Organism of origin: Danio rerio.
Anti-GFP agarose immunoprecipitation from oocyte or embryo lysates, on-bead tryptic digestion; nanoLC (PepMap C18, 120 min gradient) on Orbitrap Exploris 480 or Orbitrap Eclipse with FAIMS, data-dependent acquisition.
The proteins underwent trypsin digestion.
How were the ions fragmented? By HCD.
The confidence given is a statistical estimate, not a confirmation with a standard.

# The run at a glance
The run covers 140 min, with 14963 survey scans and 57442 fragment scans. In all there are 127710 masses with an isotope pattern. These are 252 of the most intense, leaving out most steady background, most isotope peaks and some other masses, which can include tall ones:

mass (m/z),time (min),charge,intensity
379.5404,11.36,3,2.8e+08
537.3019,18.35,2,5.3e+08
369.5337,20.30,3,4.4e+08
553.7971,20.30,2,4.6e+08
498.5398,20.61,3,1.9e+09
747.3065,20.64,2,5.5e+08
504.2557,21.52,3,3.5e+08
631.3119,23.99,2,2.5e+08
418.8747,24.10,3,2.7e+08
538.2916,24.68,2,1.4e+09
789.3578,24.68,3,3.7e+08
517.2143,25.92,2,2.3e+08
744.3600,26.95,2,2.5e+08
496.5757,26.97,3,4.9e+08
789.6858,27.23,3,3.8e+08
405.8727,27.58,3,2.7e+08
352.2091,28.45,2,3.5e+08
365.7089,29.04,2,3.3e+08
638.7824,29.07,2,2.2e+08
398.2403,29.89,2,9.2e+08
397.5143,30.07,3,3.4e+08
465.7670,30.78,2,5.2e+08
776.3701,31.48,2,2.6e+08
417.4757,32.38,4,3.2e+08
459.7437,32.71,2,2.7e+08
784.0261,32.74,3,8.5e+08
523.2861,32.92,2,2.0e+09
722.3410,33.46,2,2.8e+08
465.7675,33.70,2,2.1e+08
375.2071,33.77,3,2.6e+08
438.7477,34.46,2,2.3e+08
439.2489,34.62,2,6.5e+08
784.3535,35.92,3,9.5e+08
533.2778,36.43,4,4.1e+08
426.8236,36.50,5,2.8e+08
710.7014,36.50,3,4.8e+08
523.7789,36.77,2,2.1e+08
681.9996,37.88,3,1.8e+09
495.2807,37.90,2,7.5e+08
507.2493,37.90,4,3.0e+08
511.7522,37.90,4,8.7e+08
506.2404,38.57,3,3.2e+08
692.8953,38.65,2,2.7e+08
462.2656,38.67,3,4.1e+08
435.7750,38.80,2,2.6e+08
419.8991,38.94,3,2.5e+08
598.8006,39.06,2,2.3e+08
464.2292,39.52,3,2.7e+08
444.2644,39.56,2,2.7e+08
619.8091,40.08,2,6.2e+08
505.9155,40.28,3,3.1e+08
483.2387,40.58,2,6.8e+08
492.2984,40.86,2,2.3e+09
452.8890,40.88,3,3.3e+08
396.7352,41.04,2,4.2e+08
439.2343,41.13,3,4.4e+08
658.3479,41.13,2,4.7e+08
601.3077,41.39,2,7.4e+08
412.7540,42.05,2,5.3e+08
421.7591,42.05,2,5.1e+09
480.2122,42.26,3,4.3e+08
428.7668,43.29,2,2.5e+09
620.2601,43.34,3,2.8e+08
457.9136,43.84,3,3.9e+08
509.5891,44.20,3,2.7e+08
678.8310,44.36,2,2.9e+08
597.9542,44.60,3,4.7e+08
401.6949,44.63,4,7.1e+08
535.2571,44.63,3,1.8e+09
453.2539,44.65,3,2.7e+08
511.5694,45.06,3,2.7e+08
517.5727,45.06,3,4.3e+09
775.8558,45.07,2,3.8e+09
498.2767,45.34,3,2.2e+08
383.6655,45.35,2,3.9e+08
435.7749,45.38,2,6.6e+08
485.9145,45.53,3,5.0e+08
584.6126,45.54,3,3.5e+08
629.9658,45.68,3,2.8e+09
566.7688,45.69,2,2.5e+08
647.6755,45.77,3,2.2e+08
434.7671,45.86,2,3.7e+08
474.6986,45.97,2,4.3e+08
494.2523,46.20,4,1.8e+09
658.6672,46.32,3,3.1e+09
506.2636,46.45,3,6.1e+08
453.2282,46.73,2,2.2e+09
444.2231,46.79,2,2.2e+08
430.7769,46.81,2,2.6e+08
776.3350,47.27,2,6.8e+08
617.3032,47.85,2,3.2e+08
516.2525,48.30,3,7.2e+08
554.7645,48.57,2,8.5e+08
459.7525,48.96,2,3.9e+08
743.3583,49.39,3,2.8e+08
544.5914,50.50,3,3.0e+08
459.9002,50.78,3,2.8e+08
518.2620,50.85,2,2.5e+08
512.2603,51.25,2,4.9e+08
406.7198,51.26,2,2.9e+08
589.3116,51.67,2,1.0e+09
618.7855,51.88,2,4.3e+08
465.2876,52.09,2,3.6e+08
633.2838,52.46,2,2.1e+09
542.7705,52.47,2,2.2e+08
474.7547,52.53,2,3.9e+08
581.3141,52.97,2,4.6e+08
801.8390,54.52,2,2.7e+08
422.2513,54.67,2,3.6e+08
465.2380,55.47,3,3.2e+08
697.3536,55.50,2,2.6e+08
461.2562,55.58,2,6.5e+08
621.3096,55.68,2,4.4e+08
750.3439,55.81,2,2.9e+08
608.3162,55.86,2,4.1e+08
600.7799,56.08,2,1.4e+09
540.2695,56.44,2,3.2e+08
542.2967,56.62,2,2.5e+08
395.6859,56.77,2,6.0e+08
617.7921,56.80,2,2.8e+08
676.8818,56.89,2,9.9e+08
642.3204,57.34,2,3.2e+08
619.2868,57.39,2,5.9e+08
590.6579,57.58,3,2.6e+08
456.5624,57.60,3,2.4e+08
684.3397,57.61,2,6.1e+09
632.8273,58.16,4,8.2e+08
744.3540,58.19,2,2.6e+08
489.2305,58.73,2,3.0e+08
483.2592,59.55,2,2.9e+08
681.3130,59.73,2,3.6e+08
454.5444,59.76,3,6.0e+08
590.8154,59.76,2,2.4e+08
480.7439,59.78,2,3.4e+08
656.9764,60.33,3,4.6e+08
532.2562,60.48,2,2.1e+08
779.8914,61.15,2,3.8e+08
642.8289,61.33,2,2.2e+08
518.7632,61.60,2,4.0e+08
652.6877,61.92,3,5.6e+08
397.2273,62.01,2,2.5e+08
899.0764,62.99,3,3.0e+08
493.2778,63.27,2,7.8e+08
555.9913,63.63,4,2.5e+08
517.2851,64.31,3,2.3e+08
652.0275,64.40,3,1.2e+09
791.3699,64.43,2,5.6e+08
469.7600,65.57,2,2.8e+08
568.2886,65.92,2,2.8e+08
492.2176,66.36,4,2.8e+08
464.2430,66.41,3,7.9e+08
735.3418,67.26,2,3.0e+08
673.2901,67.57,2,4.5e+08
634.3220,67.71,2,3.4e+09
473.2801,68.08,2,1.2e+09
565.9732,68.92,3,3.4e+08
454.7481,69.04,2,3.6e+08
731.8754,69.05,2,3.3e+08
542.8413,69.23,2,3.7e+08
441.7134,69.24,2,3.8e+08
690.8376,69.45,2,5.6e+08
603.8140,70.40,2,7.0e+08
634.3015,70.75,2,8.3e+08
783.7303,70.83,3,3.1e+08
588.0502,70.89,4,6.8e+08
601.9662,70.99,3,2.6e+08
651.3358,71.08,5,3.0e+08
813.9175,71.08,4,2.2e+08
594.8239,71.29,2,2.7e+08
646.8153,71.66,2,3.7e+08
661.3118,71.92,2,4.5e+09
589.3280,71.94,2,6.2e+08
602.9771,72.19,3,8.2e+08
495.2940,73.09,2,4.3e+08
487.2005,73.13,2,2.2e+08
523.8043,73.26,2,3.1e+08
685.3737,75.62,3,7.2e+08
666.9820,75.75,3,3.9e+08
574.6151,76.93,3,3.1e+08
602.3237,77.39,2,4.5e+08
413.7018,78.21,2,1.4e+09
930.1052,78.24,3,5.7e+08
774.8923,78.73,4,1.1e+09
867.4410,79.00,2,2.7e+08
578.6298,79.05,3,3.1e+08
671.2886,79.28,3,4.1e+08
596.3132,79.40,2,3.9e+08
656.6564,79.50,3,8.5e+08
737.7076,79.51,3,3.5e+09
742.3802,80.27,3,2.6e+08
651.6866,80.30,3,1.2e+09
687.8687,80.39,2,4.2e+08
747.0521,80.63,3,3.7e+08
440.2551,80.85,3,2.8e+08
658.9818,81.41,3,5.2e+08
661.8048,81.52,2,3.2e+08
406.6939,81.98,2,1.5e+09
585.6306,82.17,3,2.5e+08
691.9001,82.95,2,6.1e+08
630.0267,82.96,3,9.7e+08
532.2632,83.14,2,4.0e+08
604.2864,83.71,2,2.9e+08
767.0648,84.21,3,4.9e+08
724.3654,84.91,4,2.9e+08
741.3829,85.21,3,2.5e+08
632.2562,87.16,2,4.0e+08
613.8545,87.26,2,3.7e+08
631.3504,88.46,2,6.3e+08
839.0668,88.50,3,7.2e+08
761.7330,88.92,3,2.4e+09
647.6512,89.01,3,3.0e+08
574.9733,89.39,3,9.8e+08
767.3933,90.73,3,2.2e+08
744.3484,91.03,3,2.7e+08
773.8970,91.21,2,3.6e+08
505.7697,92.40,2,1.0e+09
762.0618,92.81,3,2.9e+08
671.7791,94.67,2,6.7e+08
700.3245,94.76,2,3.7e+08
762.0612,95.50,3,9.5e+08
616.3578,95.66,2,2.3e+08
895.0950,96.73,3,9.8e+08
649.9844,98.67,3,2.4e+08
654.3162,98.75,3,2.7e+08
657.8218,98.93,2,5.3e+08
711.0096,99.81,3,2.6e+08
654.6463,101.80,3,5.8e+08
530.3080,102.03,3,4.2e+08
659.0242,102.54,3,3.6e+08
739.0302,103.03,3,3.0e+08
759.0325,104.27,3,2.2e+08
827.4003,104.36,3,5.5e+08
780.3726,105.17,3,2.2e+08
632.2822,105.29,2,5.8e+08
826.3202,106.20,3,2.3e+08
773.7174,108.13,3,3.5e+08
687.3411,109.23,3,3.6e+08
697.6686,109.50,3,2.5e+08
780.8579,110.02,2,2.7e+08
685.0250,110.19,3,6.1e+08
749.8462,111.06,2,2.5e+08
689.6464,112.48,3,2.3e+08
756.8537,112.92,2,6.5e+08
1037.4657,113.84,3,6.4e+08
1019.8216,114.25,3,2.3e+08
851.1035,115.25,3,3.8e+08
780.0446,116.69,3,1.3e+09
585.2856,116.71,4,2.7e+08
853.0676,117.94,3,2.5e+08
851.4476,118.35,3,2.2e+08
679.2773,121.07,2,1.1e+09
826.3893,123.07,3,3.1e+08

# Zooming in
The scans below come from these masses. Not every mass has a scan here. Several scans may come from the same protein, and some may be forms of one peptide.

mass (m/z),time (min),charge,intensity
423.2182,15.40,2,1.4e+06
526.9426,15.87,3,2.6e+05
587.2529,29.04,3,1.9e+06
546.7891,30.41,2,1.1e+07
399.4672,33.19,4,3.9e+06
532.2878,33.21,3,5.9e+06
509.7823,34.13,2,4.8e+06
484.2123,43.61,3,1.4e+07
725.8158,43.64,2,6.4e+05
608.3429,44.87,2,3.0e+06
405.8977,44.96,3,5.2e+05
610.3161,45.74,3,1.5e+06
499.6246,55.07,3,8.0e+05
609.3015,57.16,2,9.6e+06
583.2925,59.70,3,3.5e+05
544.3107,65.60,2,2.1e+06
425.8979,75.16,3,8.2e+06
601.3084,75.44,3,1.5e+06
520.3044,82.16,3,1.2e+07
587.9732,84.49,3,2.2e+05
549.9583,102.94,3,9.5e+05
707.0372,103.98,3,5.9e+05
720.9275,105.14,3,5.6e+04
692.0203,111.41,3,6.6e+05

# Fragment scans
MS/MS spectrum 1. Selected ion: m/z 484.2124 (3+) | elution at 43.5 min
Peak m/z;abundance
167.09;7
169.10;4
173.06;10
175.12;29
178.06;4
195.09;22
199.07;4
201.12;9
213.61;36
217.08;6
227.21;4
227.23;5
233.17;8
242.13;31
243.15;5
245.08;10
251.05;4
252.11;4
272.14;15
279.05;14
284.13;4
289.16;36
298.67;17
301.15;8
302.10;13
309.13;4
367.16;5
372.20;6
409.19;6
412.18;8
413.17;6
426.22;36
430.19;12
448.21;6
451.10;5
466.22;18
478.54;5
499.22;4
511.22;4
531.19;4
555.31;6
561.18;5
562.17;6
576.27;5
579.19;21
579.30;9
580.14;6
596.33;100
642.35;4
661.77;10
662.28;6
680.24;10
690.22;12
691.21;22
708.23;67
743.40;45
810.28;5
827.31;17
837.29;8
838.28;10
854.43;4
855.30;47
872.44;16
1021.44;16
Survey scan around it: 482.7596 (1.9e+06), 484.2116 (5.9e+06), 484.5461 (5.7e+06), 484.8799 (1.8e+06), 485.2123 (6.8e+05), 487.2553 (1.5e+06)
Fragment annotation: y1 +R (175.12); y2 +N (289.16); y3 +H (426.22); y3++ (213.61); y4++ +G (242.13); y5 +L (596.33); y5++ (298.67); y6 +F (743.40); y6++ (372.20); y7 +E (872.44); y8 +C[+45.9877] (1021.44); y8++ (511.22); y11++ +GDE (661.77); b3 +KGD (301.15); b4 +E (430.19); b5 +C[+45.9877] (579.19); b6 +E (708.23); b7 +F (855.30); y2-NH3 (272.14); y3-NH3 (409.19); y4-NH3 (466.22); y5-NH3 (579.30); y7-H2O (854.43); b2-NH3 (169.10); b3-NH3 (284.13); b4-H2O (412.18); b4-NH3 (413.17); b5-H2O (561.18); b6-H2O (690.22); b6-NH3 (691.21); b7-H2O (837.29); b7-NH3 (838.28); a6 (680.24); a7 (827.31); parent-NH3+++ (478.54); internal GH-CO (167.09); internal GD (173.06); internal GH (195.09); internal DE-CO (217.08); internal DE (245.08); internal EC[+45.9877]-CO (251.05); internal HN (252.11); internal EC[+45.9877] (279.05); internal GDE (302.10); internal GHN (309.13); internal GDEC[+45.9877] (451.10)
Leading candidate: KGDEC[+45.9877]EFLGHNR
ID confidence: high
Not ruled out: none in contention
Source protein: Elongation factor Tu (tufm, Q5BJ17)

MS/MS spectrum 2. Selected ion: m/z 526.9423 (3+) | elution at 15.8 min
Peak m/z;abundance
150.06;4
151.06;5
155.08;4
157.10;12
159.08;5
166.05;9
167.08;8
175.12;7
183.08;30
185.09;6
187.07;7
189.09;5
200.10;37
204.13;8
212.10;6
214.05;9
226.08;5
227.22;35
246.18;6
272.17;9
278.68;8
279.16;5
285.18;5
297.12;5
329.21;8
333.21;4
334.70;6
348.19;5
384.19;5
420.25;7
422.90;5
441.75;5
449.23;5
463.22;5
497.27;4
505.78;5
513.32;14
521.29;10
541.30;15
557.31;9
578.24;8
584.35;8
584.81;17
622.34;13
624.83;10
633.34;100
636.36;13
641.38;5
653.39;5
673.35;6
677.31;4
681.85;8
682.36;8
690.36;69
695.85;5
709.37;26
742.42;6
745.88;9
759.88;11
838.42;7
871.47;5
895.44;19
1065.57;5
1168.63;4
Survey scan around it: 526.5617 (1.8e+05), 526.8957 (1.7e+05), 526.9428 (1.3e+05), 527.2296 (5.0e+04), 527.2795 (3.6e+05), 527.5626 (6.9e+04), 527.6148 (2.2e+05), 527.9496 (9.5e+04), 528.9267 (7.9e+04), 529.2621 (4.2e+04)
Fragment annotation: y1 +R (175.12); y2 +P (272.17); y5 +PQR (653.39); y7++ +TQ (441.75); y8++ +Q (505.78); y9++ +A (541.30); y10 +S (1168.63); y10++ (584.81); y11++ +P (633.34); y12++ +N (690.36); b2 +AQ (200.10); y5-NH3 (636.36); y8-NH3++ (497.27); y11-NH3++ (624.83); y12-NH3++ (681.85); y13-NH3++ (745.88); b2-NH3 (183.08); b3-NH3 (297.12); internal PS-CO (157.10); internal SA (159.08); internal PS-H2O (167.08); internal PS (185.09); internal NP (212.10); internal PSAQ (384.19); y12-NH3++ isotope (682.36)
Leading candidate: AQNPSAQTQPQRPR
ID confidence: very high
Not ruled out: none in contention
Source protein: Disintegrin and metalloproteinase domain-containing protein 10 (adam10a, A0A1D5NT24)
Probably mixed in: TM[Oxidation]AAQHNMVDDGSGK (3+), giving y2 (204.13); y4 (348.19); y5 (463.22); y6 (578.24); y7 (677.31)

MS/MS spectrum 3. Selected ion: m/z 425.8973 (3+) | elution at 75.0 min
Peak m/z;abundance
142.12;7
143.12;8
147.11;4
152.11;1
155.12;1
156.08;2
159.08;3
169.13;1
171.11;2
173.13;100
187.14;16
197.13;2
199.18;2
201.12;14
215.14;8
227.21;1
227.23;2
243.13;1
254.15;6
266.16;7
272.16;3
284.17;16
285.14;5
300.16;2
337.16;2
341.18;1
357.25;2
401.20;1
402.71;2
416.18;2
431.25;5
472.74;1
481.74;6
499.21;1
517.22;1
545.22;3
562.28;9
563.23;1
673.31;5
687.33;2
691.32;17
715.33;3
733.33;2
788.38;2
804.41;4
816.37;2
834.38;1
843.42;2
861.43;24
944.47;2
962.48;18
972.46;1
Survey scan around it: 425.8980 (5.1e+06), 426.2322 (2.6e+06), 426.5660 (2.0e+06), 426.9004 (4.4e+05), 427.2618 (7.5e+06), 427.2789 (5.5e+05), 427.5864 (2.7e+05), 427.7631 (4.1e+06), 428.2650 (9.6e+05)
Fragment annotation: y1 +K (147.11); y2 +H (284.17); y4 +MF (562.28); y5 +E (691.32); y6 +I (804.41); y6++ (402.71); y7 +G (861.43); y8 +T (962.48); y8++ (481.74); b2 +SI (201.12); y2-H2O (266.16); y5-H2O (673.31); y5-H2O++ (337.16); y7-H2O (843.42); y8-H2O (944.47); y8-H2O++ (472.74); a2 (173.13); internal GI-CO (143.12); internal TG (159.08); internal GI (171.11); internal IT-CO (187.14); internal IT-H2O (197.13); internal IT (215.14); internal IE (243.13); internal ITG-H2O (254.15); internal ITG (272.16); internal FH (285.14); internal GIE (300.16); internal TGIE (401.20); internal MFH (416.18); internal EMFH (545.22)
Leading candidate: SIITGIEMFHK
ID confidence: very high
Not ruled out: none in contention
Source protein: Elongation factor Tu (tufm, Q5BJ17)

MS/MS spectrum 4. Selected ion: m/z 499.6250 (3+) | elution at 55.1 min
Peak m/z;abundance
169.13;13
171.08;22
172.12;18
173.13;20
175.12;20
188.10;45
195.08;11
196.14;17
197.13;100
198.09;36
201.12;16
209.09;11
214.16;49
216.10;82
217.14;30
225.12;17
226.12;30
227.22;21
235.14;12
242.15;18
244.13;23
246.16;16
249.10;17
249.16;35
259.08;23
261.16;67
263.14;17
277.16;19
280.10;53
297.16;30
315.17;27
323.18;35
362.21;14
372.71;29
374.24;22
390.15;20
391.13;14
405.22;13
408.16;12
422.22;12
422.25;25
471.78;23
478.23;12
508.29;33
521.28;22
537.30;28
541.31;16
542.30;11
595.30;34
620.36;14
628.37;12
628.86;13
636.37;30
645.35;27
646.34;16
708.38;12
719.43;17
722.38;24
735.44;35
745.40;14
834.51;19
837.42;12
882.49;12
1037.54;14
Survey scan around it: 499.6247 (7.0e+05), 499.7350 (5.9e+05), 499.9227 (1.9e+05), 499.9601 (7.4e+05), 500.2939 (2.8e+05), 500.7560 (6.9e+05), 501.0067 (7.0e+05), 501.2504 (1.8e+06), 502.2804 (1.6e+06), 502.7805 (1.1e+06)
Fragment annotation: y2 +NK (261.16); y3 +I (374.24); y4 +Y (537.30); y5 +V (636.37); y6 +V (735.44); y7 +V (834.51); y11++ (628.37); b2 +QI (242.15); y2-NH3 (244.13); b2-NH3 (225.12); b5-H2O (508.29); b6-H2O (645.35); b6-NH3 (646.34); b6-H2O++ (323.18); b7-NH3 (745.40); b7-H2O++ (372.71); b8-H2O++ (422.25); b9-H2O++ (471.78); a2 (214.16); internal VVY (362.21); internal GVQH (422.22); y11++ isotope (628.86)
Leading candidate: QIGVQHVVVYINK
ID confidence: very high
Not ruled out: none in contention
Source protein: Elongation factor Tu (tufm, Q5BJ17)

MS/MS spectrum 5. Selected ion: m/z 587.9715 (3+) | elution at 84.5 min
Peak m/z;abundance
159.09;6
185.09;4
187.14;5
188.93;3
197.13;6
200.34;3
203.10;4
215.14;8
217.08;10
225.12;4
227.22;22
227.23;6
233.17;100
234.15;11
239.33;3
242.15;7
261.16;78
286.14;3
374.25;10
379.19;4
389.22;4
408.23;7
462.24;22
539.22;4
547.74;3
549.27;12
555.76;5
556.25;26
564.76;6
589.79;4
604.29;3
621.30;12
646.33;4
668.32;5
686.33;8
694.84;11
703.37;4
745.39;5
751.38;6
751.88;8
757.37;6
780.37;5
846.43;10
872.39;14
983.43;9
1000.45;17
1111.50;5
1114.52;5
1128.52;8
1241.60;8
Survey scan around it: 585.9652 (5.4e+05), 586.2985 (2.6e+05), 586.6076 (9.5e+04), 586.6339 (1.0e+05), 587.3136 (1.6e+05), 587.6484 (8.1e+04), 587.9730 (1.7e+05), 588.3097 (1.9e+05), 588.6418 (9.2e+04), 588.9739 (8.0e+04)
Fragment annotation: y2 +SK (234.15); y4 +PM (462.24); y5 +S (549.27); y6 +H (686.33); y7 +A (757.37); y7++ (379.19); y8 +D (872.39); y9 +Q (1000.45); y10 +Q (1128.52); y10++ (564.76); y11 +L (1241.60); y11++ (621.30); y12++ +F (694.84); y13++ +L (751.38); b2 +LF (261.16); b3 +L (374.25); y6-H2O (668.32); y9-NH3 (983.43); y10-NH3 (1111.50); y10-H2O++ (555.76); y10-NH3++ (556.25); a2 (233.17); internal SP (185.09); internal LQ (242.15); internal FLQ (389.22); internal FLF (408.23); y13++ isotope (751.88)
Leading candidate: LFLFLQQDAHSPMSK
ID confidence: very high
Not ruled out: none in contention
Source protein: Enhancer of mRNA-decapping protein 4 (edc4, Q1LUT1)

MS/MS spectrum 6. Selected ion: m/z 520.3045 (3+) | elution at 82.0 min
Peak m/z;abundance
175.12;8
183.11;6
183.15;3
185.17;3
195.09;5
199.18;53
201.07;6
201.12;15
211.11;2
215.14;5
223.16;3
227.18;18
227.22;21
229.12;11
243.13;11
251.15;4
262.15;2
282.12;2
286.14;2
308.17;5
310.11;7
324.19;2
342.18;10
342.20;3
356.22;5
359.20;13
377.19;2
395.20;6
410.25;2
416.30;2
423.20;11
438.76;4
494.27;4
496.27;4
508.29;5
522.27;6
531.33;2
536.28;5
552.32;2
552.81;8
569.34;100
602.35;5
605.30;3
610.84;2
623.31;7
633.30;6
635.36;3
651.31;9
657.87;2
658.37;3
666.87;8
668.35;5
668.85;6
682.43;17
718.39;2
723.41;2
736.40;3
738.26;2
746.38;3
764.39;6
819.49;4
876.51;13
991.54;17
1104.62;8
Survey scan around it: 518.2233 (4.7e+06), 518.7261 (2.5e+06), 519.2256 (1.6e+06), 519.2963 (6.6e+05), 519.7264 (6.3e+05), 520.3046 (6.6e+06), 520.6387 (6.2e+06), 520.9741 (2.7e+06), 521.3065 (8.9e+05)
Fragment annotation: y1 +R (175.12); y2 +S (262.15); y3 +P (359.20); y5 +PL (569.34); y6 +I (682.43); y7 +H (819.49); y7++ (410.25); y8 +G (876.51); y8++ (438.76); y9 +D (991.54); y9++ (496.27); y10 +I (1104.62); y10++ (552.81); y11++ +V (602.35); y12++ +E (666.87); y13++ +L (723.41); b2 +LL (227.18); b3 +E (356.22); y3-NH3 (342.18); y5-NH3 (552.32); y12-H2O++ (657.87); a2 (199.18); internal GH (195.09); internal EV-CO (201.12); internal EV-H2O (211.11); internal LE-CO (215.14); internal HI-CO (223.16); internal EV (229.12); internal LE (243.13); internal HI (251.15); internal IDG (286.14); internal GHI (308.17); internal DGH (310.11); internal LEV-H2O (324.19); internal LEV (342.20); internal IDGH (423.20); y12-H2O++ isotope (658.37)
Leading candidate: LLEVIDGHIPLPSR
ID confidence: very high
Not ruled out: none in contention
Source protein: Elongation factor Tu (tufm, Q5BJ17)

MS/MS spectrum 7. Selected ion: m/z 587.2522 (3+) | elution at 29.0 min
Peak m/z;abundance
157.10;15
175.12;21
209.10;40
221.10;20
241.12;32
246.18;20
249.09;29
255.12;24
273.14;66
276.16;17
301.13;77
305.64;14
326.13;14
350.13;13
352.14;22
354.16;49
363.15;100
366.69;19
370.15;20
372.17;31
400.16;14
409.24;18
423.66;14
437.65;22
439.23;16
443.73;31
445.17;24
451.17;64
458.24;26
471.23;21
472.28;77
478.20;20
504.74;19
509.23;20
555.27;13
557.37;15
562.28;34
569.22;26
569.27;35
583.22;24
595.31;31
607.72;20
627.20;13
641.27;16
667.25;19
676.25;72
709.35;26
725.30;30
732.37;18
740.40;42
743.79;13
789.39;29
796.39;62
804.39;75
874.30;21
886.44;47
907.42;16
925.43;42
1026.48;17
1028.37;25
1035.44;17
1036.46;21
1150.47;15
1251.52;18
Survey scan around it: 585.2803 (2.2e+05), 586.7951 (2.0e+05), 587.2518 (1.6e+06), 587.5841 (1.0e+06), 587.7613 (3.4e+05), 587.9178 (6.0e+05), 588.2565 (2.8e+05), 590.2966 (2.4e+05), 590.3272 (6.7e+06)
Fragment annotation: y2 +VK (246.18); y3 +Y (409.24); y5 +AD (595.31); y6 +H (732.37); y6++ (366.69); y7 +G (789.39); y8 +P (886.44); y8++ (443.73); y9 +C[+45.9877] (1035.44); y10 +D (1150.47); y11 +T (1251.52); b2 +HY (301.13); b3 +A (372.17); b4 +H (509.23); b4++ (255.12); b5++ +T (305.64); b6 +D (725.30); b6++ (363.15); b7 +C[+45.9877] (874.30); b7++ (437.65); b9 +PG (1028.37); b10++ +H (583.22); b12++ +AD (676.25); b3-H2O (354.16); b12-H2O++ (667.25); a2 (273.14); internal AH (209.10); internal ADY (350.13); internal PGHAD (478.20); internal PGHADY (641.27)
Leading candidate: HYAHTDC[+45.9877]PGHADYVK
ID confidence: high
Not ruled out: none in contention
Source protein: Elongation factor Tu (tufm, Q5BJ17)
Probably mixed in: M[Oxidation]TESFTDQAK (2+), giving b2 (249.09); y5 (562.28); y6 (709.35); y7 (796.39); y8 (925.43); y9 (1026.48)

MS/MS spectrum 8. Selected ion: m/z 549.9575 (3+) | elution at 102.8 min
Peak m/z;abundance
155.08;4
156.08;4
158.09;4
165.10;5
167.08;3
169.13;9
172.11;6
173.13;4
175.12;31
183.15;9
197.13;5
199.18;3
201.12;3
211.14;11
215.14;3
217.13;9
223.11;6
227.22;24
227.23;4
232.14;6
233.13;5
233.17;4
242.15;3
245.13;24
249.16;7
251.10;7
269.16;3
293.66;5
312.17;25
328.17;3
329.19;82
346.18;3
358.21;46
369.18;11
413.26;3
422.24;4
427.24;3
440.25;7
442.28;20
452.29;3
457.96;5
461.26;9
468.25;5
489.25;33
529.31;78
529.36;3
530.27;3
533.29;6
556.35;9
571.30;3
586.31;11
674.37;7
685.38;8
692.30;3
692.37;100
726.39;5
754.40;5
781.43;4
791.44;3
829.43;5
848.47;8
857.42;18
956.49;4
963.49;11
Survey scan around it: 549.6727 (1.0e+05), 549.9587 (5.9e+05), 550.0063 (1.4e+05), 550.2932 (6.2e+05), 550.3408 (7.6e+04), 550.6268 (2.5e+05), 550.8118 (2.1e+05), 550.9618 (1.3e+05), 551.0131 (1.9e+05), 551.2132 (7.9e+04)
Fragment annotation: y1 +R (175.12); y2 +G (232.14); y3 +P (329.19); y3++ (165.10); y4 +I (442.28); y5 +S (529.31); y6 +Y (692.37); y7 +V (791.44); y8 +G (848.47); y9 +D (963.49); b2 +PF (245.13); b3 +L (358.21); b4 +M (489.25); b5 +P (586.31); b6 +V (685.38); b8 +DG (857.42); b9 +V (956.49); y1-NH3 (158.09); y3-NH3 (312.17); y6-H2O (674.37); y11-H2O++ (571.30); a2 (217.13); a4 (461.26); a8 (829.43); internal PG (155.08); internal PV-CO (169.13); internal SI-CO (173.13); internal IP-CO (183.15); internal PV (197.13); internal SI (201.12); internal IP (211.14); internal YS-CO (223.11); internal YS (251.10); internal MPV (328.17); internal PVDG (369.18); internal PVDGV (468.25)
Leading candidate: PFLMPVDGVYSIPGR
ID confidence: very high
Not ruled out: none in contention
Source protein: Elongation factor Tu (tufm, Q5BJ17)

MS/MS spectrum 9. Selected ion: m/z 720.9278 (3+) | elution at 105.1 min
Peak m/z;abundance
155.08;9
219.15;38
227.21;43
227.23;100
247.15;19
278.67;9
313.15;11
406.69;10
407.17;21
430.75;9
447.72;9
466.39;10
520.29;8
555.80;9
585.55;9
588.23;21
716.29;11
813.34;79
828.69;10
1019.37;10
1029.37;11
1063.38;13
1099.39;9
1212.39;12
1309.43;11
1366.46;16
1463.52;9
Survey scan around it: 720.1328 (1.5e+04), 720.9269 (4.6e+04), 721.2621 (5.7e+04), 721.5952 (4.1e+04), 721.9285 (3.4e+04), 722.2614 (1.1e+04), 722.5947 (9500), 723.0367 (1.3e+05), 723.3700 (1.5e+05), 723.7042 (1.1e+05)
Fragment annotation: y4 (588.23); y5 +Q (716.29); y6 +P (813.34); y6++ (407.17); y8 +C[+45.9877]T (1063.38); y9 +C[+45.9877] (1212.39); y10 +P (1309.43); y11 +G (1366.46); b2 +VF (247.15); a2 (219.15); internal GP (155.08); internal PSQ (313.15)
Leading candidate: VFC[+45.9877]SPSQGPC[+45.9877]C[+45.9877]TPQC[+45.9877]TYR
ID confidence: high
Not ruled out: none in contention
Source protein: Disintegrin and metalloproteinase domain-containing protein 10 (adam10a, A0A1D5NT24)

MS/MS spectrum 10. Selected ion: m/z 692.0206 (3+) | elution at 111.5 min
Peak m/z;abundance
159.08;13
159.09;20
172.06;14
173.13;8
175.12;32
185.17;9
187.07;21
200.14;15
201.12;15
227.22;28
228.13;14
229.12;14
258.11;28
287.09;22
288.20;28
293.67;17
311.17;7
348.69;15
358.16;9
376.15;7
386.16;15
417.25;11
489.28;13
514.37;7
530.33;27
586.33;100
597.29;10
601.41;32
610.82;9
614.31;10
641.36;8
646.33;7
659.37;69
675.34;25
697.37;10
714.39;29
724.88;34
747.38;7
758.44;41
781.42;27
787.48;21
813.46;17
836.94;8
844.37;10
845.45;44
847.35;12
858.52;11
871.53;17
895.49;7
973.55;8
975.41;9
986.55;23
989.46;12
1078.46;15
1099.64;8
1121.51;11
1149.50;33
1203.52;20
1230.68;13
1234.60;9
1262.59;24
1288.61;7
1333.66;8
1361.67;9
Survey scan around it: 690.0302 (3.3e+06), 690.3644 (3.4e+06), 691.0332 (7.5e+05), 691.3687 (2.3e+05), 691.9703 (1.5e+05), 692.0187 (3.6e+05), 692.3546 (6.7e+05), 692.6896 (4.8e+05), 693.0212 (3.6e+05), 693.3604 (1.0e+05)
Fragment annotation: y1 +R (175.12); y2 +I (288.20); y3 +E (417.25); y4 +L (530.33); y5 +E (659.37); y6 +V (758.44); y7 +L (871.53); y8 +D (986.55); y9 +L (1099.64); y10 +M (1230.68); b2 +AD (187.07); b3 +A (258.11); b8 (844.37); b9 +M (975.41); b11 +LD (1203.52); y5-H2O (641.36); a2 (159.08)
Leading candidate: ADAVDDKEMLDLVELEIR
ID confidence: very high
Not ruled out: none in contention
Source protein: Elongation factor Tu (tufm, Q5BJ17)

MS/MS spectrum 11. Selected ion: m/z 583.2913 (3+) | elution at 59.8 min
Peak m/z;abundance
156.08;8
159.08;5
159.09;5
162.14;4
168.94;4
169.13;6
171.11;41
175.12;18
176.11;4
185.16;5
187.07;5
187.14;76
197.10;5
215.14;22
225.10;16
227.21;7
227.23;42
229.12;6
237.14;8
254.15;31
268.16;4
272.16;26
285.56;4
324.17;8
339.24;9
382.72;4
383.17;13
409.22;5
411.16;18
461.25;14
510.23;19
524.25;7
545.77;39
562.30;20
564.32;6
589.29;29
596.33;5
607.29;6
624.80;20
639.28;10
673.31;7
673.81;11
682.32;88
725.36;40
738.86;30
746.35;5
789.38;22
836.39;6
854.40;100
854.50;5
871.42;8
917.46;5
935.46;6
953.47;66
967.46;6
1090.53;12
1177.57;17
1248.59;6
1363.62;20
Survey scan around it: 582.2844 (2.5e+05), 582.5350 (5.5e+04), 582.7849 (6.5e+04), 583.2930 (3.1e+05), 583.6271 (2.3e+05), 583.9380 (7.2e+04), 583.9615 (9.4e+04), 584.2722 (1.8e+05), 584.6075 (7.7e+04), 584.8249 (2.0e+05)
Fragment annotation: y1 +R (175.12); y4 +TAN (461.25); y5 +T (562.30); y6 +Y (725.36); y7 +E (854.40); y8 +V (953.47); y9 +H (1090.53); y9++ (545.77); y10 +S (1177.57); y10++ (589.29); y11 +A (1248.59); y11++ (624.80); y12 +N[Deamidated] (1363.62); y12++ (682.32); y13++ +I (738.86); y14++ +T (789.38); b2 +GI (171.11); b3 +T (272.16); y7-H2O (836.39); y8-H2O (935.46); y12-H2O++ (673.31); y12-NH3++ (673.81); b3-H2O (254.15); internal AS (159.08); internal N[Deamidated]A (187.07); internal IT-CO (187.14); internal SH-CO (197.10); internal IT (215.14); internal SH (225.10); internal IN[Deamidated] (229.12); internal HV (237.14); internal SHV (324.17); internal N[Deamidated]ASH (411.16)
Leading candidate: GITIN[Deamidated]ASHVEYTTANR
ID confidence: very high
Not ruled out: none in contention
Source protein: Elongation factor Tu (tufm, Q5BJ17)

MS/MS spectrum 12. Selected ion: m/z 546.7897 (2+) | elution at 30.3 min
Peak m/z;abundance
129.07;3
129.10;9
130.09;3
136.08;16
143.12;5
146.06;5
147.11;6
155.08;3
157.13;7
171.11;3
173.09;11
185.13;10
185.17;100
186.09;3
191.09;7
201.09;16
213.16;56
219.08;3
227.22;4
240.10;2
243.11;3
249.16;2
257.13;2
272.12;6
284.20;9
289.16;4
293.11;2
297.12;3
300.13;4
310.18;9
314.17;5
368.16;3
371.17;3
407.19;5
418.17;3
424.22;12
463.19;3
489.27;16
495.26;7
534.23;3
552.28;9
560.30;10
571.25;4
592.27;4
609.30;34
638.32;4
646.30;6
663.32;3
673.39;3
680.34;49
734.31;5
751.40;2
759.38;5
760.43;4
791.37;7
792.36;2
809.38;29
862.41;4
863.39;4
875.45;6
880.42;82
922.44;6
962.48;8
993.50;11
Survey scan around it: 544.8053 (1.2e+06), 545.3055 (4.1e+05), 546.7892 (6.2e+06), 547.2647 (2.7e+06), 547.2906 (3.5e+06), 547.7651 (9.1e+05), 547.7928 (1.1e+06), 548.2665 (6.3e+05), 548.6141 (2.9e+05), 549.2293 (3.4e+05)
Fragment annotation: y1 +K (147.11); y2 +Y (310.18); y3 +N (424.22); y4 +A (495.26); y5 +G (552.28); y6 +G (609.30); y7 +A (680.34); y8 +E (809.38); y9 +A (880.42); y10 +L (993.50); b2 +VL (213.16); b3 +A (284.20); y1-H2O (129.10); y1-NH3 (130.09); y3-NH3 (407.19); y6-NH3 (592.27); y8-H2O (791.37); y9-H2O (862.41); y9-NH3 (863.39); a2 (185.17); internal AG (129.07); internal LA-CO (157.13); internal AE-CO (173.09); internal LA (185.13); internal AN (186.09); internal AE (201.09); internal GAN (243.11); internal AGGA (257.13); internal AEA (272.12); internal GGAN (300.13); internal LAE (314.17); imm. Y (136.08)
Leading candidate: VLAEAGGANYK
ID confidence: very high
Not ruled out: none in contention
Source protein: Elongation factor Tu (tufm, Q5BJ17)
Probably mixed in: MSDSLAPSASK (2+), giving b2 (219.08); y5 (489.27); y6 (560.30); y7 (673.39); y9 (875.45); y10 (962.48)

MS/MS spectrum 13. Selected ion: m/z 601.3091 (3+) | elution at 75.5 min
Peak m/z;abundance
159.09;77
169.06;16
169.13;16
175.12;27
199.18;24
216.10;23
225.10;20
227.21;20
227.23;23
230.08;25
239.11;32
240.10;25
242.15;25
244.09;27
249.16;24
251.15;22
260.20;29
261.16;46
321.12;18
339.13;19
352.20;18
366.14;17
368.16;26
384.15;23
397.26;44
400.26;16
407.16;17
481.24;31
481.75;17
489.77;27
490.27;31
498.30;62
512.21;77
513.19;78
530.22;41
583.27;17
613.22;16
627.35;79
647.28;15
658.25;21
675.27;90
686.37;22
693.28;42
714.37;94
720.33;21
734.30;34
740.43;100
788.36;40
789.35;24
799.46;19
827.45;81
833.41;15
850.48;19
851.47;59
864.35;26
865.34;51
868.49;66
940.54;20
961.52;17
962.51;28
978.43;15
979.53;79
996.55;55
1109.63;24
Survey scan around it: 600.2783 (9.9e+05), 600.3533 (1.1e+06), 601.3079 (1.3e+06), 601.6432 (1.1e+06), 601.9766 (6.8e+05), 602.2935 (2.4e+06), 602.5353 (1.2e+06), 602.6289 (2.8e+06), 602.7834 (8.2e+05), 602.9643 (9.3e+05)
Fragment annotation: y2 +IK (260.20); y3 +H (397.26); y4 +T (498.30); y5 +E (627.35); y6 +L (740.43); y7 +Q (868.49); y8 +Q (996.55); y9 +I (1109.63); b5 (530.22); b6 +Y (693.28); y7-H2O (850.48); y7-NH3 (851.47); y8-NH3 (979.53); y8-H2O++ (489.77); y8-NH3++ (490.27); b2-NH3 (169.06); b4-NH3 (384.15); b5-H2O (512.21); b5-NH3 (513.19); b6-H2O (675.27); b7-H2O (788.36); b7-NH3 (789.35); internal TN (216.10); internal TH (239.11); internal IQ (242.15); internal NE (244.09); internal HI (251.15); internal THI (352.20); internal ETH (368.16); internal NEY (407.16); internal LETH (481.24)
Leading candidate: QGTNEYIQQLETHIK
ID confidence: very high
Not ruled out: none in contention
Source protein: Enhancer of mRNA-decapping protein 4 (edc4, Q1LUT1)

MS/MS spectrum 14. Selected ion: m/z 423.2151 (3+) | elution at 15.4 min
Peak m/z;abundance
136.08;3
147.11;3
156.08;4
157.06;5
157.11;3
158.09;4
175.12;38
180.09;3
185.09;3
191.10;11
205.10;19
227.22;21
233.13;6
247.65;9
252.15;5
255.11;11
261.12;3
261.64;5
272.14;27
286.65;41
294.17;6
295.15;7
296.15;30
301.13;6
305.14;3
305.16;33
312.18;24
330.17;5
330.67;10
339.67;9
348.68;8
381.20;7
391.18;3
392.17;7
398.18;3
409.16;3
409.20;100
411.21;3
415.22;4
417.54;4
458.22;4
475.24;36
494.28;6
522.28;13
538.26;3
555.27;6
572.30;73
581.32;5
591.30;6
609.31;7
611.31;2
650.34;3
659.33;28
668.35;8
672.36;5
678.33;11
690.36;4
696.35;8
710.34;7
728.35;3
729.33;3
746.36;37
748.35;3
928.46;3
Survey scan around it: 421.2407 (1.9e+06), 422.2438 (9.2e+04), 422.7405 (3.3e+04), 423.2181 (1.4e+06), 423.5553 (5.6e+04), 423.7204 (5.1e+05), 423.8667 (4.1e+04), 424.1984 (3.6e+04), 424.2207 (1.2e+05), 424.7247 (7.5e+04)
Fragment annotation: y1 +R (175.12); y2 +H (312.18); y3 +Y (475.24); y4 +P (572.30); y4++ (286.65); y5 +S (659.33); y5++ (330.17); y6 +S (746.36); b2 +DR (272.14); b3 +H (409.20); b3++ (205.10); b4 +I (522.28); b4++ (261.64); b5 +S (609.31); b5++ (305.16); b6 +S (696.35); b6++ (348.68); y1-H2O (157.11); y1-NH3 (158.09); y2-H2O (294.17); y2-NH3 (295.15); y3-NH3 (458.22); y4-NH3 (555.27); y6-H2O (728.35); y6-NH3 (729.33); b2-NH3 (255.11); b3-H2O (391.18); b3-NH3 (392.17); b5-H2O (591.30); b5-H2O++ (296.15); b6-H2O (678.33); b6-H2O++ (339.67); b9-H2O++ (538.26); a3 (381.20); a4 (494.28); a5 (581.32); a6 (668.35); parent-NH3+++ (417.54); internal SP (185.09); internal PY-CO (233.13); internal PY (261.12); internal YH (301.13); internal PYH (398.18); imm. Y (136.08)
Leading candidate: DRHISSPYHR
ID confidence: very high
Not ruled out: none in contention
Source protein: Enhancer of mRNA-decapping protein 4 (edc4, Q1LUT1)

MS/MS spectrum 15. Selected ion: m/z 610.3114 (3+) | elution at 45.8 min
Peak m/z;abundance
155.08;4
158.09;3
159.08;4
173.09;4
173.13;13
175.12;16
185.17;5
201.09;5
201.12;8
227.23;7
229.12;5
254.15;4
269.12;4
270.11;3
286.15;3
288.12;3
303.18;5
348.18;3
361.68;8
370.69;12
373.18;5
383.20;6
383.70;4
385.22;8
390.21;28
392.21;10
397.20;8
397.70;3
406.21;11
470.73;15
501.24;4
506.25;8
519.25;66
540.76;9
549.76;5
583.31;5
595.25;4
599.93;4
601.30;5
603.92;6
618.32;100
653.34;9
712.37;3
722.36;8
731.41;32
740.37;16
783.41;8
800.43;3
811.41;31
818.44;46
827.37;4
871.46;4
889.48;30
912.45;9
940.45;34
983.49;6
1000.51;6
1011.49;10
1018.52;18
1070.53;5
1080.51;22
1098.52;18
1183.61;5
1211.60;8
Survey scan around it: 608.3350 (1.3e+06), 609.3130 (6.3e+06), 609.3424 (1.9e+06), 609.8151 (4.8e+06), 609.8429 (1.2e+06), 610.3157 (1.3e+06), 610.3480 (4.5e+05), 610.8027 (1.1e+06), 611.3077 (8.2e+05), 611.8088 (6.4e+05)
Fragment annotation: y1 +R (175.12); y2 +Q (303.18); y3 +S (390.21); y4 +E (519.25); y5 +V (618.32); y6 +L (731.41); y7 +S (818.44); y8 +A (889.48); y9 +E (1018.52); b2 +LD (229.12); b3 +R (385.22); b6 +PGN (653.34); b7 +S (740.37); b7++ (370.69); b8 +A (811.41); b8++ (406.21); b9 +E (940.45); b9++ (470.73); b10 +A (1011.49); b10++ (506.25); b11 +S (1098.52); b11++ (549.76); b12 +L (1211.60); y1-NH3 (158.09); y2-NH3 (286.15); y3-NH3 (373.18); y4-H2O (501.24); y5-NH3 (601.30); y7-H2O (800.43); y8-H2O (871.46); y9-H2O (1000.51); b7-H2O (722.36); b7-H2O++ (361.68); b8-H2O++ (397.20); b8-NH3++ (397.70); b11-H2O (1080.51); b11-H2O++ (540.76); a2 (201.12); a7 (712.37); a8 (783.41); a9 (912.45); a10 (983.49); a11 (1070.53); a12 (1183.61); internal PG (155.08); internal SA (159.08); internal AE-CO (173.09); internal AE (201.09); internal PGN (269.12); internal SAE-H2O (270.11); internal SAE (288.12)
Leading candidate: LDRPGNSAEASLVESQR
ID confidence: very high
Not ruled out: none in contention
Source protein: Enhancer of mRNA-decapping protein 4 (edc4, Q1LUT1)

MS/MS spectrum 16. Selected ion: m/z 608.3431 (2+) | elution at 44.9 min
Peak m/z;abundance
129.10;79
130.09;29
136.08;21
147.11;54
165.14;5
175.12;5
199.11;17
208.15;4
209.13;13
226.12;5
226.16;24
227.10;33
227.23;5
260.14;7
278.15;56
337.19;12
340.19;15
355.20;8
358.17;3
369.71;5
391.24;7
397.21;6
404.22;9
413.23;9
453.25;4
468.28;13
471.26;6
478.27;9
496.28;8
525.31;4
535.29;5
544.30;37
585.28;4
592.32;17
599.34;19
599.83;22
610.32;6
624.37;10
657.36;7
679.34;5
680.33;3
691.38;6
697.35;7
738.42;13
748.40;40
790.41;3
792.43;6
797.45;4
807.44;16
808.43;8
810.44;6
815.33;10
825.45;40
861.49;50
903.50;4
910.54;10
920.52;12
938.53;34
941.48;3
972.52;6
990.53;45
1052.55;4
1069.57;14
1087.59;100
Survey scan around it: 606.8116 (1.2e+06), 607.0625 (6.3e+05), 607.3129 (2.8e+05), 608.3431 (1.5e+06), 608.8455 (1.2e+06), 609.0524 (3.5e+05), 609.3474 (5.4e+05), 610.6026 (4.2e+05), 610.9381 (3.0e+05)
Fragment annotation: y1 +K (147.11); y2 +M (278.15); y3 +I (391.24); y4 +S (478.27); y5 +N (592.32); y6 +V (691.38); y7 +G (748.40); y8 +L (861.49); y9 +E (990.53); y10 +P (1087.59); y10++ (544.30); b2 +KP (226.16); b3 +E (355.20); b4 +L (468.28); b5 +G (525.31); b6 +V (624.37); b7 +N (738.42); b7++ (369.71); b8 +S (825.45); b8++ (413.23); b9 +I (938.53); b10 +M (1069.57); b10++ (535.29); y1-H2O (129.10); y1-NH3 (130.09); y2-H2O (260.14); y9-H2O (972.52); b2-H2O (208.15); b2-NH3 (209.13); b3-H2O (337.19); b8-H2O (807.44); b8-NH3 (808.43); b8-H2O++ (404.22); b9-H2O (920.52); b10-NH3 (1052.55); a8 (797.45); a9 (910.54); parent-H2O++ (599.34); parent-NH3++ (599.83); internal PE-CO (199.11); internal PE (227.10); internal PEL (340.19); internal GVNS (358.17); internal PELG (397.21); internal PELGV (496.28); internal PELGVN (610.32)
Leading candidate: KPELGVNSIMK
ID confidence: very high
Not ruled out: none in contention
Source protein: Elongation factor Tu (tufm, Q5BJ17)

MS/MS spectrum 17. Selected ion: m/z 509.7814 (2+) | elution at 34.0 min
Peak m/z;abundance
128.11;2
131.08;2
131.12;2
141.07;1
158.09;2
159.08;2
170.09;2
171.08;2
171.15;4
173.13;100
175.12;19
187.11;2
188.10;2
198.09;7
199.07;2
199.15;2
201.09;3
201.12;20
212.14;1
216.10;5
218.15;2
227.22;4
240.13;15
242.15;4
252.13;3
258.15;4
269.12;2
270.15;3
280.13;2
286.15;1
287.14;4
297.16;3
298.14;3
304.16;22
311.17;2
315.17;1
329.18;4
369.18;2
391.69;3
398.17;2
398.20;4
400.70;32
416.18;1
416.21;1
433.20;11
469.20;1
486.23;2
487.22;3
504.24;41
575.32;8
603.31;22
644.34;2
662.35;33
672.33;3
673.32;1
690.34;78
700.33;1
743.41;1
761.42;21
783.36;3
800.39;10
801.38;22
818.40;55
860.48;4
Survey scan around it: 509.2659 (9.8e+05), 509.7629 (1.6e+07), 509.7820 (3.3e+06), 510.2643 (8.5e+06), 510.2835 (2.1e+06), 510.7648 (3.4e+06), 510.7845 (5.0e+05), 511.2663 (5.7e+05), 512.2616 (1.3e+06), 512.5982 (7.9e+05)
Fragment annotation: y1 +R (175.12); y2 +E (304.16); y5 +GTL (575.32); y6 +S (662.35); y7 +V (761.42); y8 +V (860.48); b2 +GT (159.08); b3 +V (258.15); y1-NH3 (158.09); y2-H2O (286.15); y2-NH3 (287.14); y6-H2O (644.34); y7-H2O (743.41); b2-H2O (141.07); b3-H2O (240.13); a2 (131.08)
Leading candidate: GTVVSGTLER
ID confidence: very high
Not ruled out: none in contention
Source protein: Elongation factor Tu (tufm, Q5BJ17)
Probably mixed in: SLQSVAEER (2+), giving b2 (201.12); b3 (329.18); b4 (416.21); y3 (433.20); y4 (504.24); y5 (603.31); y6 (690.34); y7 (818.40)

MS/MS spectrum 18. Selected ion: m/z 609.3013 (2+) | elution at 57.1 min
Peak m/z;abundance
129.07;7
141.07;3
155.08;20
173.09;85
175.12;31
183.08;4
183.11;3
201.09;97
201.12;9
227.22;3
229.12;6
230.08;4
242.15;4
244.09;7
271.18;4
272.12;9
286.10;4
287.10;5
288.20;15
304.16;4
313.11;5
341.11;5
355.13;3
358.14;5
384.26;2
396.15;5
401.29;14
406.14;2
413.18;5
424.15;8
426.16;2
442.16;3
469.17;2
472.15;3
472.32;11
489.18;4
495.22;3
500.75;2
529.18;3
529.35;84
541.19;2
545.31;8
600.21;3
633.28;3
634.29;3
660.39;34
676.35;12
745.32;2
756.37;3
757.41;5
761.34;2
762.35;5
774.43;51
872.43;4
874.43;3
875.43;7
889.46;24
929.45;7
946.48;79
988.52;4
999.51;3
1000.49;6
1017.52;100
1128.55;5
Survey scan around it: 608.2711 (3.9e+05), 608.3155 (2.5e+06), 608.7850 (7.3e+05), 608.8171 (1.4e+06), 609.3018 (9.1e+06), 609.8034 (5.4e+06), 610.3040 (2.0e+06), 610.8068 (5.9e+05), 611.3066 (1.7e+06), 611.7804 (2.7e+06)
Fragment annotation: y1 +R (175.12); y2 +I (288.20); y3 +L (401.29); y4 +A (472.32); y5 +G (529.35); y6 +M (660.39); y7 +N (774.43); y8 +D (889.46); y9 +G (946.48); y10 +A (1017.52); b2 +AE (201.09); b3 +A (272.12); y2-NH3 (271.18); y3-NH3 (384.26); y7-NH3 (757.41); y8-NH3 (872.43); y9-NH3 (929.45); y10-H2O (999.51); y10-NH3 (1000.49); y10-NH3++ (500.75); y11-H2O (1128.55); b2-H2O (183.08); b5-H2O (426.16); b6-NH3 (541.19); a2 (173.09); internal AG (129.07); internal DN (230.08); internal GAL (242.15); internal AGD (244.09); internal GDN (287.10); internal AGDN (358.14)
Leading candidate: AEAGDNMGALIR
ID confidence: very high
Not ruled out: none in contention
Source protein: Elongation factor Tu (tufm, Q5BJ17)

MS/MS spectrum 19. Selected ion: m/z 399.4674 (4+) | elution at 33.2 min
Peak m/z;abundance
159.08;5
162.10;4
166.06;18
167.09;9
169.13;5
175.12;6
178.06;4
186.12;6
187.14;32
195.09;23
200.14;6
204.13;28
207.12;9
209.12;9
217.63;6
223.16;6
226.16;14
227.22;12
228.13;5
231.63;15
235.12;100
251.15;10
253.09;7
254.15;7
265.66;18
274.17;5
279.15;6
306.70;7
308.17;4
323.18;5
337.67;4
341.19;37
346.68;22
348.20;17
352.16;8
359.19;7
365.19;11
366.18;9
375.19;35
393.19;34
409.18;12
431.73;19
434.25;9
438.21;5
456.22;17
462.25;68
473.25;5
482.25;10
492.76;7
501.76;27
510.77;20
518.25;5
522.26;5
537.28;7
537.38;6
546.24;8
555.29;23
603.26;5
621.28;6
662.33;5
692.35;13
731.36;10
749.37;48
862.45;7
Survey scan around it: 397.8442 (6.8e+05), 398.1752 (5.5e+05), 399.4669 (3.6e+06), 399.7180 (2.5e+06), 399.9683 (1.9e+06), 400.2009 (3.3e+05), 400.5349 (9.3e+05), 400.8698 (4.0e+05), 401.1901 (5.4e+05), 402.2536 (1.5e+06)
Fragment annotation: y2 +GK (204.13); y3 +H (341.19); y4 +D (456.22); y5 +V (555.29); y6 +H (692.35); y6++ (346.68); y7 +G (749.37); y7++ (375.19); y8 +I (862.45); y8++ (431.73); y9++ +T (482.25); y10++ +G (510.77); b2 +PH (235.12); b3 +L (348.20); b4 +N (462.25); b4++ (231.63); y2-H2O (186.12); y3-H2O (323.18); y4-H2O (438.21); y5-H2O (537.28); y6-H2O++ (337.67); y7-H2O (731.36); y7-H2O++ (366.18); y9-H2O++ (473.25); y10-H2O++ (501.76); a2 (207.12); a4 (434.25); internal GT (159.08); internal GH-CO (167.09); internal GH (195.09); internal LN-CO (200.14); internal HL-CO (223.16); internal LN (228.13); internal HL (251.15); internal DH (253.09); internal IGH (308.17); internal HVD (352.16); internal HLN (365.19); internal GHVD (409.18)
Leading candidate: PHLNIGTIGHVDHGK
ID confidence: very high
Not ruled out: none in contention
Source protein: Elongation factor Tu (tufm, Q5BJ17)

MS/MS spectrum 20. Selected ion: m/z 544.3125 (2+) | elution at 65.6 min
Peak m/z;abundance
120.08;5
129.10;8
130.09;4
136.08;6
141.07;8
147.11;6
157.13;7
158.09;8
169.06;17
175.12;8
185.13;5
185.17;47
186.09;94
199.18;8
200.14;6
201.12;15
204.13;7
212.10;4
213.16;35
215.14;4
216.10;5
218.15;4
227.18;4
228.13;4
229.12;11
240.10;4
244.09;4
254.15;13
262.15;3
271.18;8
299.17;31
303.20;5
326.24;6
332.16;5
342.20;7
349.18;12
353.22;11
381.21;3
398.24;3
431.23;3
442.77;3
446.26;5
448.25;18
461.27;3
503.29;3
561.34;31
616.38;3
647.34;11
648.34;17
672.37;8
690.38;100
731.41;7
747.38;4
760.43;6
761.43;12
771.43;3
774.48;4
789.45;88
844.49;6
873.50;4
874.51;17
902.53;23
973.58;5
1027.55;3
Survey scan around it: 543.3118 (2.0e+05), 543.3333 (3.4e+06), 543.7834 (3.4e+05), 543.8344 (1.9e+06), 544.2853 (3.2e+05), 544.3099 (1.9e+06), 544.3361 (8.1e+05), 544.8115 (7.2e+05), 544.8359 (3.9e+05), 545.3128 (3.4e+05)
Fragment annotation: y1 +R (175.12); y2 +S (262.15); y3 +S (349.18); y4 +V (448.25); y5 +I (561.34); y6 +E (690.38); y7 +V (789.45); y8 +I (902.53); b2 +AN (186.09); b3 +I (299.17); b4 +V (398.24); y3-NH3 (332.16); y4-NH3 (431.23); y6-H2O (672.37); y7-H2O (771.43); y8-H2O++ (442.77); b2-NH3 (169.06); b4-NH3 (381.21); a2 (158.09); a3 (271.18); internal NI-CO (200.14); internal VE-CO (201.12); internal NI (228.13); internal VE (229.12); internal IVE (342.20)
Leading candidate: ANIVEIVSSR
ID confidence: very high
Not ruled out: none in contention
Source protein: Enhancer of mRNA-decapping protein 4 (edc4, Q1LUT1)
Probably mixed in: LVLLGESAVGK (2+), giving y1 (147.11); y2 (204.13); b2 (213.16); y3 (303.20); b3 (326.24); y5 (461.27); y7 (647.34); y8 (760.43); y9 (873.50)

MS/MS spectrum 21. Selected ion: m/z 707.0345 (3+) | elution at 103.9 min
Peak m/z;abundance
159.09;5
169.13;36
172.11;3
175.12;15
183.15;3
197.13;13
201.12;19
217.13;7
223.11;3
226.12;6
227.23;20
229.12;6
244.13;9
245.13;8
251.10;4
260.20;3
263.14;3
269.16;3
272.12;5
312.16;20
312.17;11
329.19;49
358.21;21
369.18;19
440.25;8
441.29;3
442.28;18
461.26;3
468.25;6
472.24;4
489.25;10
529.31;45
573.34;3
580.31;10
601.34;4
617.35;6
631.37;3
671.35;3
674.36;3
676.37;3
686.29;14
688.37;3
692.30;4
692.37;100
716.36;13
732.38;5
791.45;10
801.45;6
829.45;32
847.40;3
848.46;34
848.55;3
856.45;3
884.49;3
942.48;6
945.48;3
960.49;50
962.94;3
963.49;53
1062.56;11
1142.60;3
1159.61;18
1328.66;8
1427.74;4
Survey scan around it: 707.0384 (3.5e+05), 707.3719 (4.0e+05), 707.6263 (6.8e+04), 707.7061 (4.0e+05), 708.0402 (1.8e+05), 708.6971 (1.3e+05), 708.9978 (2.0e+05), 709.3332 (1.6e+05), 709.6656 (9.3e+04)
Relative to scan 8, this peptide measures about 471.23 Da heavier. The peaks in common include scan 8's y1, y3, y4, y5, y6, y7, y8 and y9. Shifted by that mass: that scan's b2 to 716.36 (b6 here), b3 to 829.45 (b7 here), b4 to 960.49 (b8 here), b8 to 1328.66 (b12 here), b9 to 1427.74 (b13 here).
Fragment annotation: y1 +R (175.12); y3 +PG (329.19); y4 +I (442.28); y5 +S (529.31); y6 +Y (692.37); y7 +V (791.45); y8 +G (848.46); y9 +D (963.49); y10 +V (1062.56); y11 +P (1159.61); y11++ (580.31); b2 +DL (229.12); b4 +DK (472.24); b6 +PF (716.36); b7 +L (829.45); b8 +M (960.49); b12 (1328.66); b13 +V (1427.74); y3-NH3 (312.17); y6-H2O (674.36); y9-H2O (945.48); b8-H2O (942.48); a2 (201.12); a6 (688.37); a7 (801.45); internal PV-CO (169.13); internal PV (197.13); internal PF-CO (217.13); internal YS-CO (223.11); internal DK (244.13); internal PF (245.13); internal YS (251.10); internal VY (263.14); internal VDG (272.12); internal PVD (312.16); internal PFL (358.21); internal PVDG (369.18); internal PVDGV (468.25); internal PFLM (489.25)
Leading candidate: DLDKPFLMPVDGVYSIPGR
ID confidence: very high
Not ruled out: none in contention
Source protein: Elongation factor Tu (tufm, Q5BJ17)

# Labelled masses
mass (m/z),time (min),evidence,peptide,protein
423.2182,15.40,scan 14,DRHISSPYHR,edc4
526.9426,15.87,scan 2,AQNPSAQTQPQRPR,adam10a
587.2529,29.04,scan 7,HYAHTDC[+45.9877]PGHADYVK,tufm
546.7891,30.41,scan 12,VLAEAGGANYK,tufm
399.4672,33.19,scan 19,PHLNIGTIGHVDHGK,tufm
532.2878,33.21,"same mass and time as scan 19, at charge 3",PHLNIGTIGHVDHGK,tufm
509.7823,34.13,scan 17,GTVVSGTLER,tufm
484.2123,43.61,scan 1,KGDEC[+45.9877]EFLGHNR,tufm
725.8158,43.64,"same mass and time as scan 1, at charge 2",KGDEC[+45.9877]EFLGHNR,tufm
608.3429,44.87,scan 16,KPELGVNSIMK,tufm
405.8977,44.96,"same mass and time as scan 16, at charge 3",KPELGVNSIMK,tufm
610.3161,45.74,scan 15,LDRPGNSAEASLVESQR,edc4
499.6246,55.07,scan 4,QIGVQHVVVYINK,tufm
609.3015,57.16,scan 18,AEAGDNMGALIR,tufm
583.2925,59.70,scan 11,GITIN[Deamidated]ASHVEYTTANR,tufm
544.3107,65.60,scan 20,ANIVEIVSSR,edc4
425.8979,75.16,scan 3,SIITGIEMFHK,tufm
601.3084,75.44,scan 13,QGTNEYIQQLETHIK,edc4
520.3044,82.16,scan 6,LLEVIDGHIPLPSR,tufm
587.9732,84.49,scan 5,LFLFLQQDAHSPMSK,edc4
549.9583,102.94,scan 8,PFLMPVDGVYSIPGR,tufm
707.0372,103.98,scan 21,DLDKPFLMPVDGVYSIPGR,tufm
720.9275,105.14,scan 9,VFC[+45.9877]SPSQGPC[+45.9877]C[+45.9877]TPQC[+45.9877]TYR,adam10a
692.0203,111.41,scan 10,ADAVDDKEMLDLVELEIR,tufm

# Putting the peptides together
- Scans 1, 3, 4, 6, 7, 8, 10, 11, 12, 16, 17, 18, 19 and 21: 14 peptides of Elongation factor Tu (tufm, Q5BJ17). These scans cover residues 51-65, 75-85, 100-130, 165-195, 223-276, 281-292, 296-306 and 311-322 of its 448 residues.
- Scans 2 and 9: 2 peptides of Disintegrin and metalloproteinase domain-containing protein 10 (adam10a, A0A1D5NT24). These scans cover residues 514-531 and 737-750 of its 763 residues.
- Scans 5, 13, 14, 15 and 20: 5 peptides of Enhancer of mRNA-decapping protein 4 (edc4, Q1LUT1). These scans cover residues 22-38, 93-102, 841-850, 1129-1143 and 1355-1369 of its 1384 residues.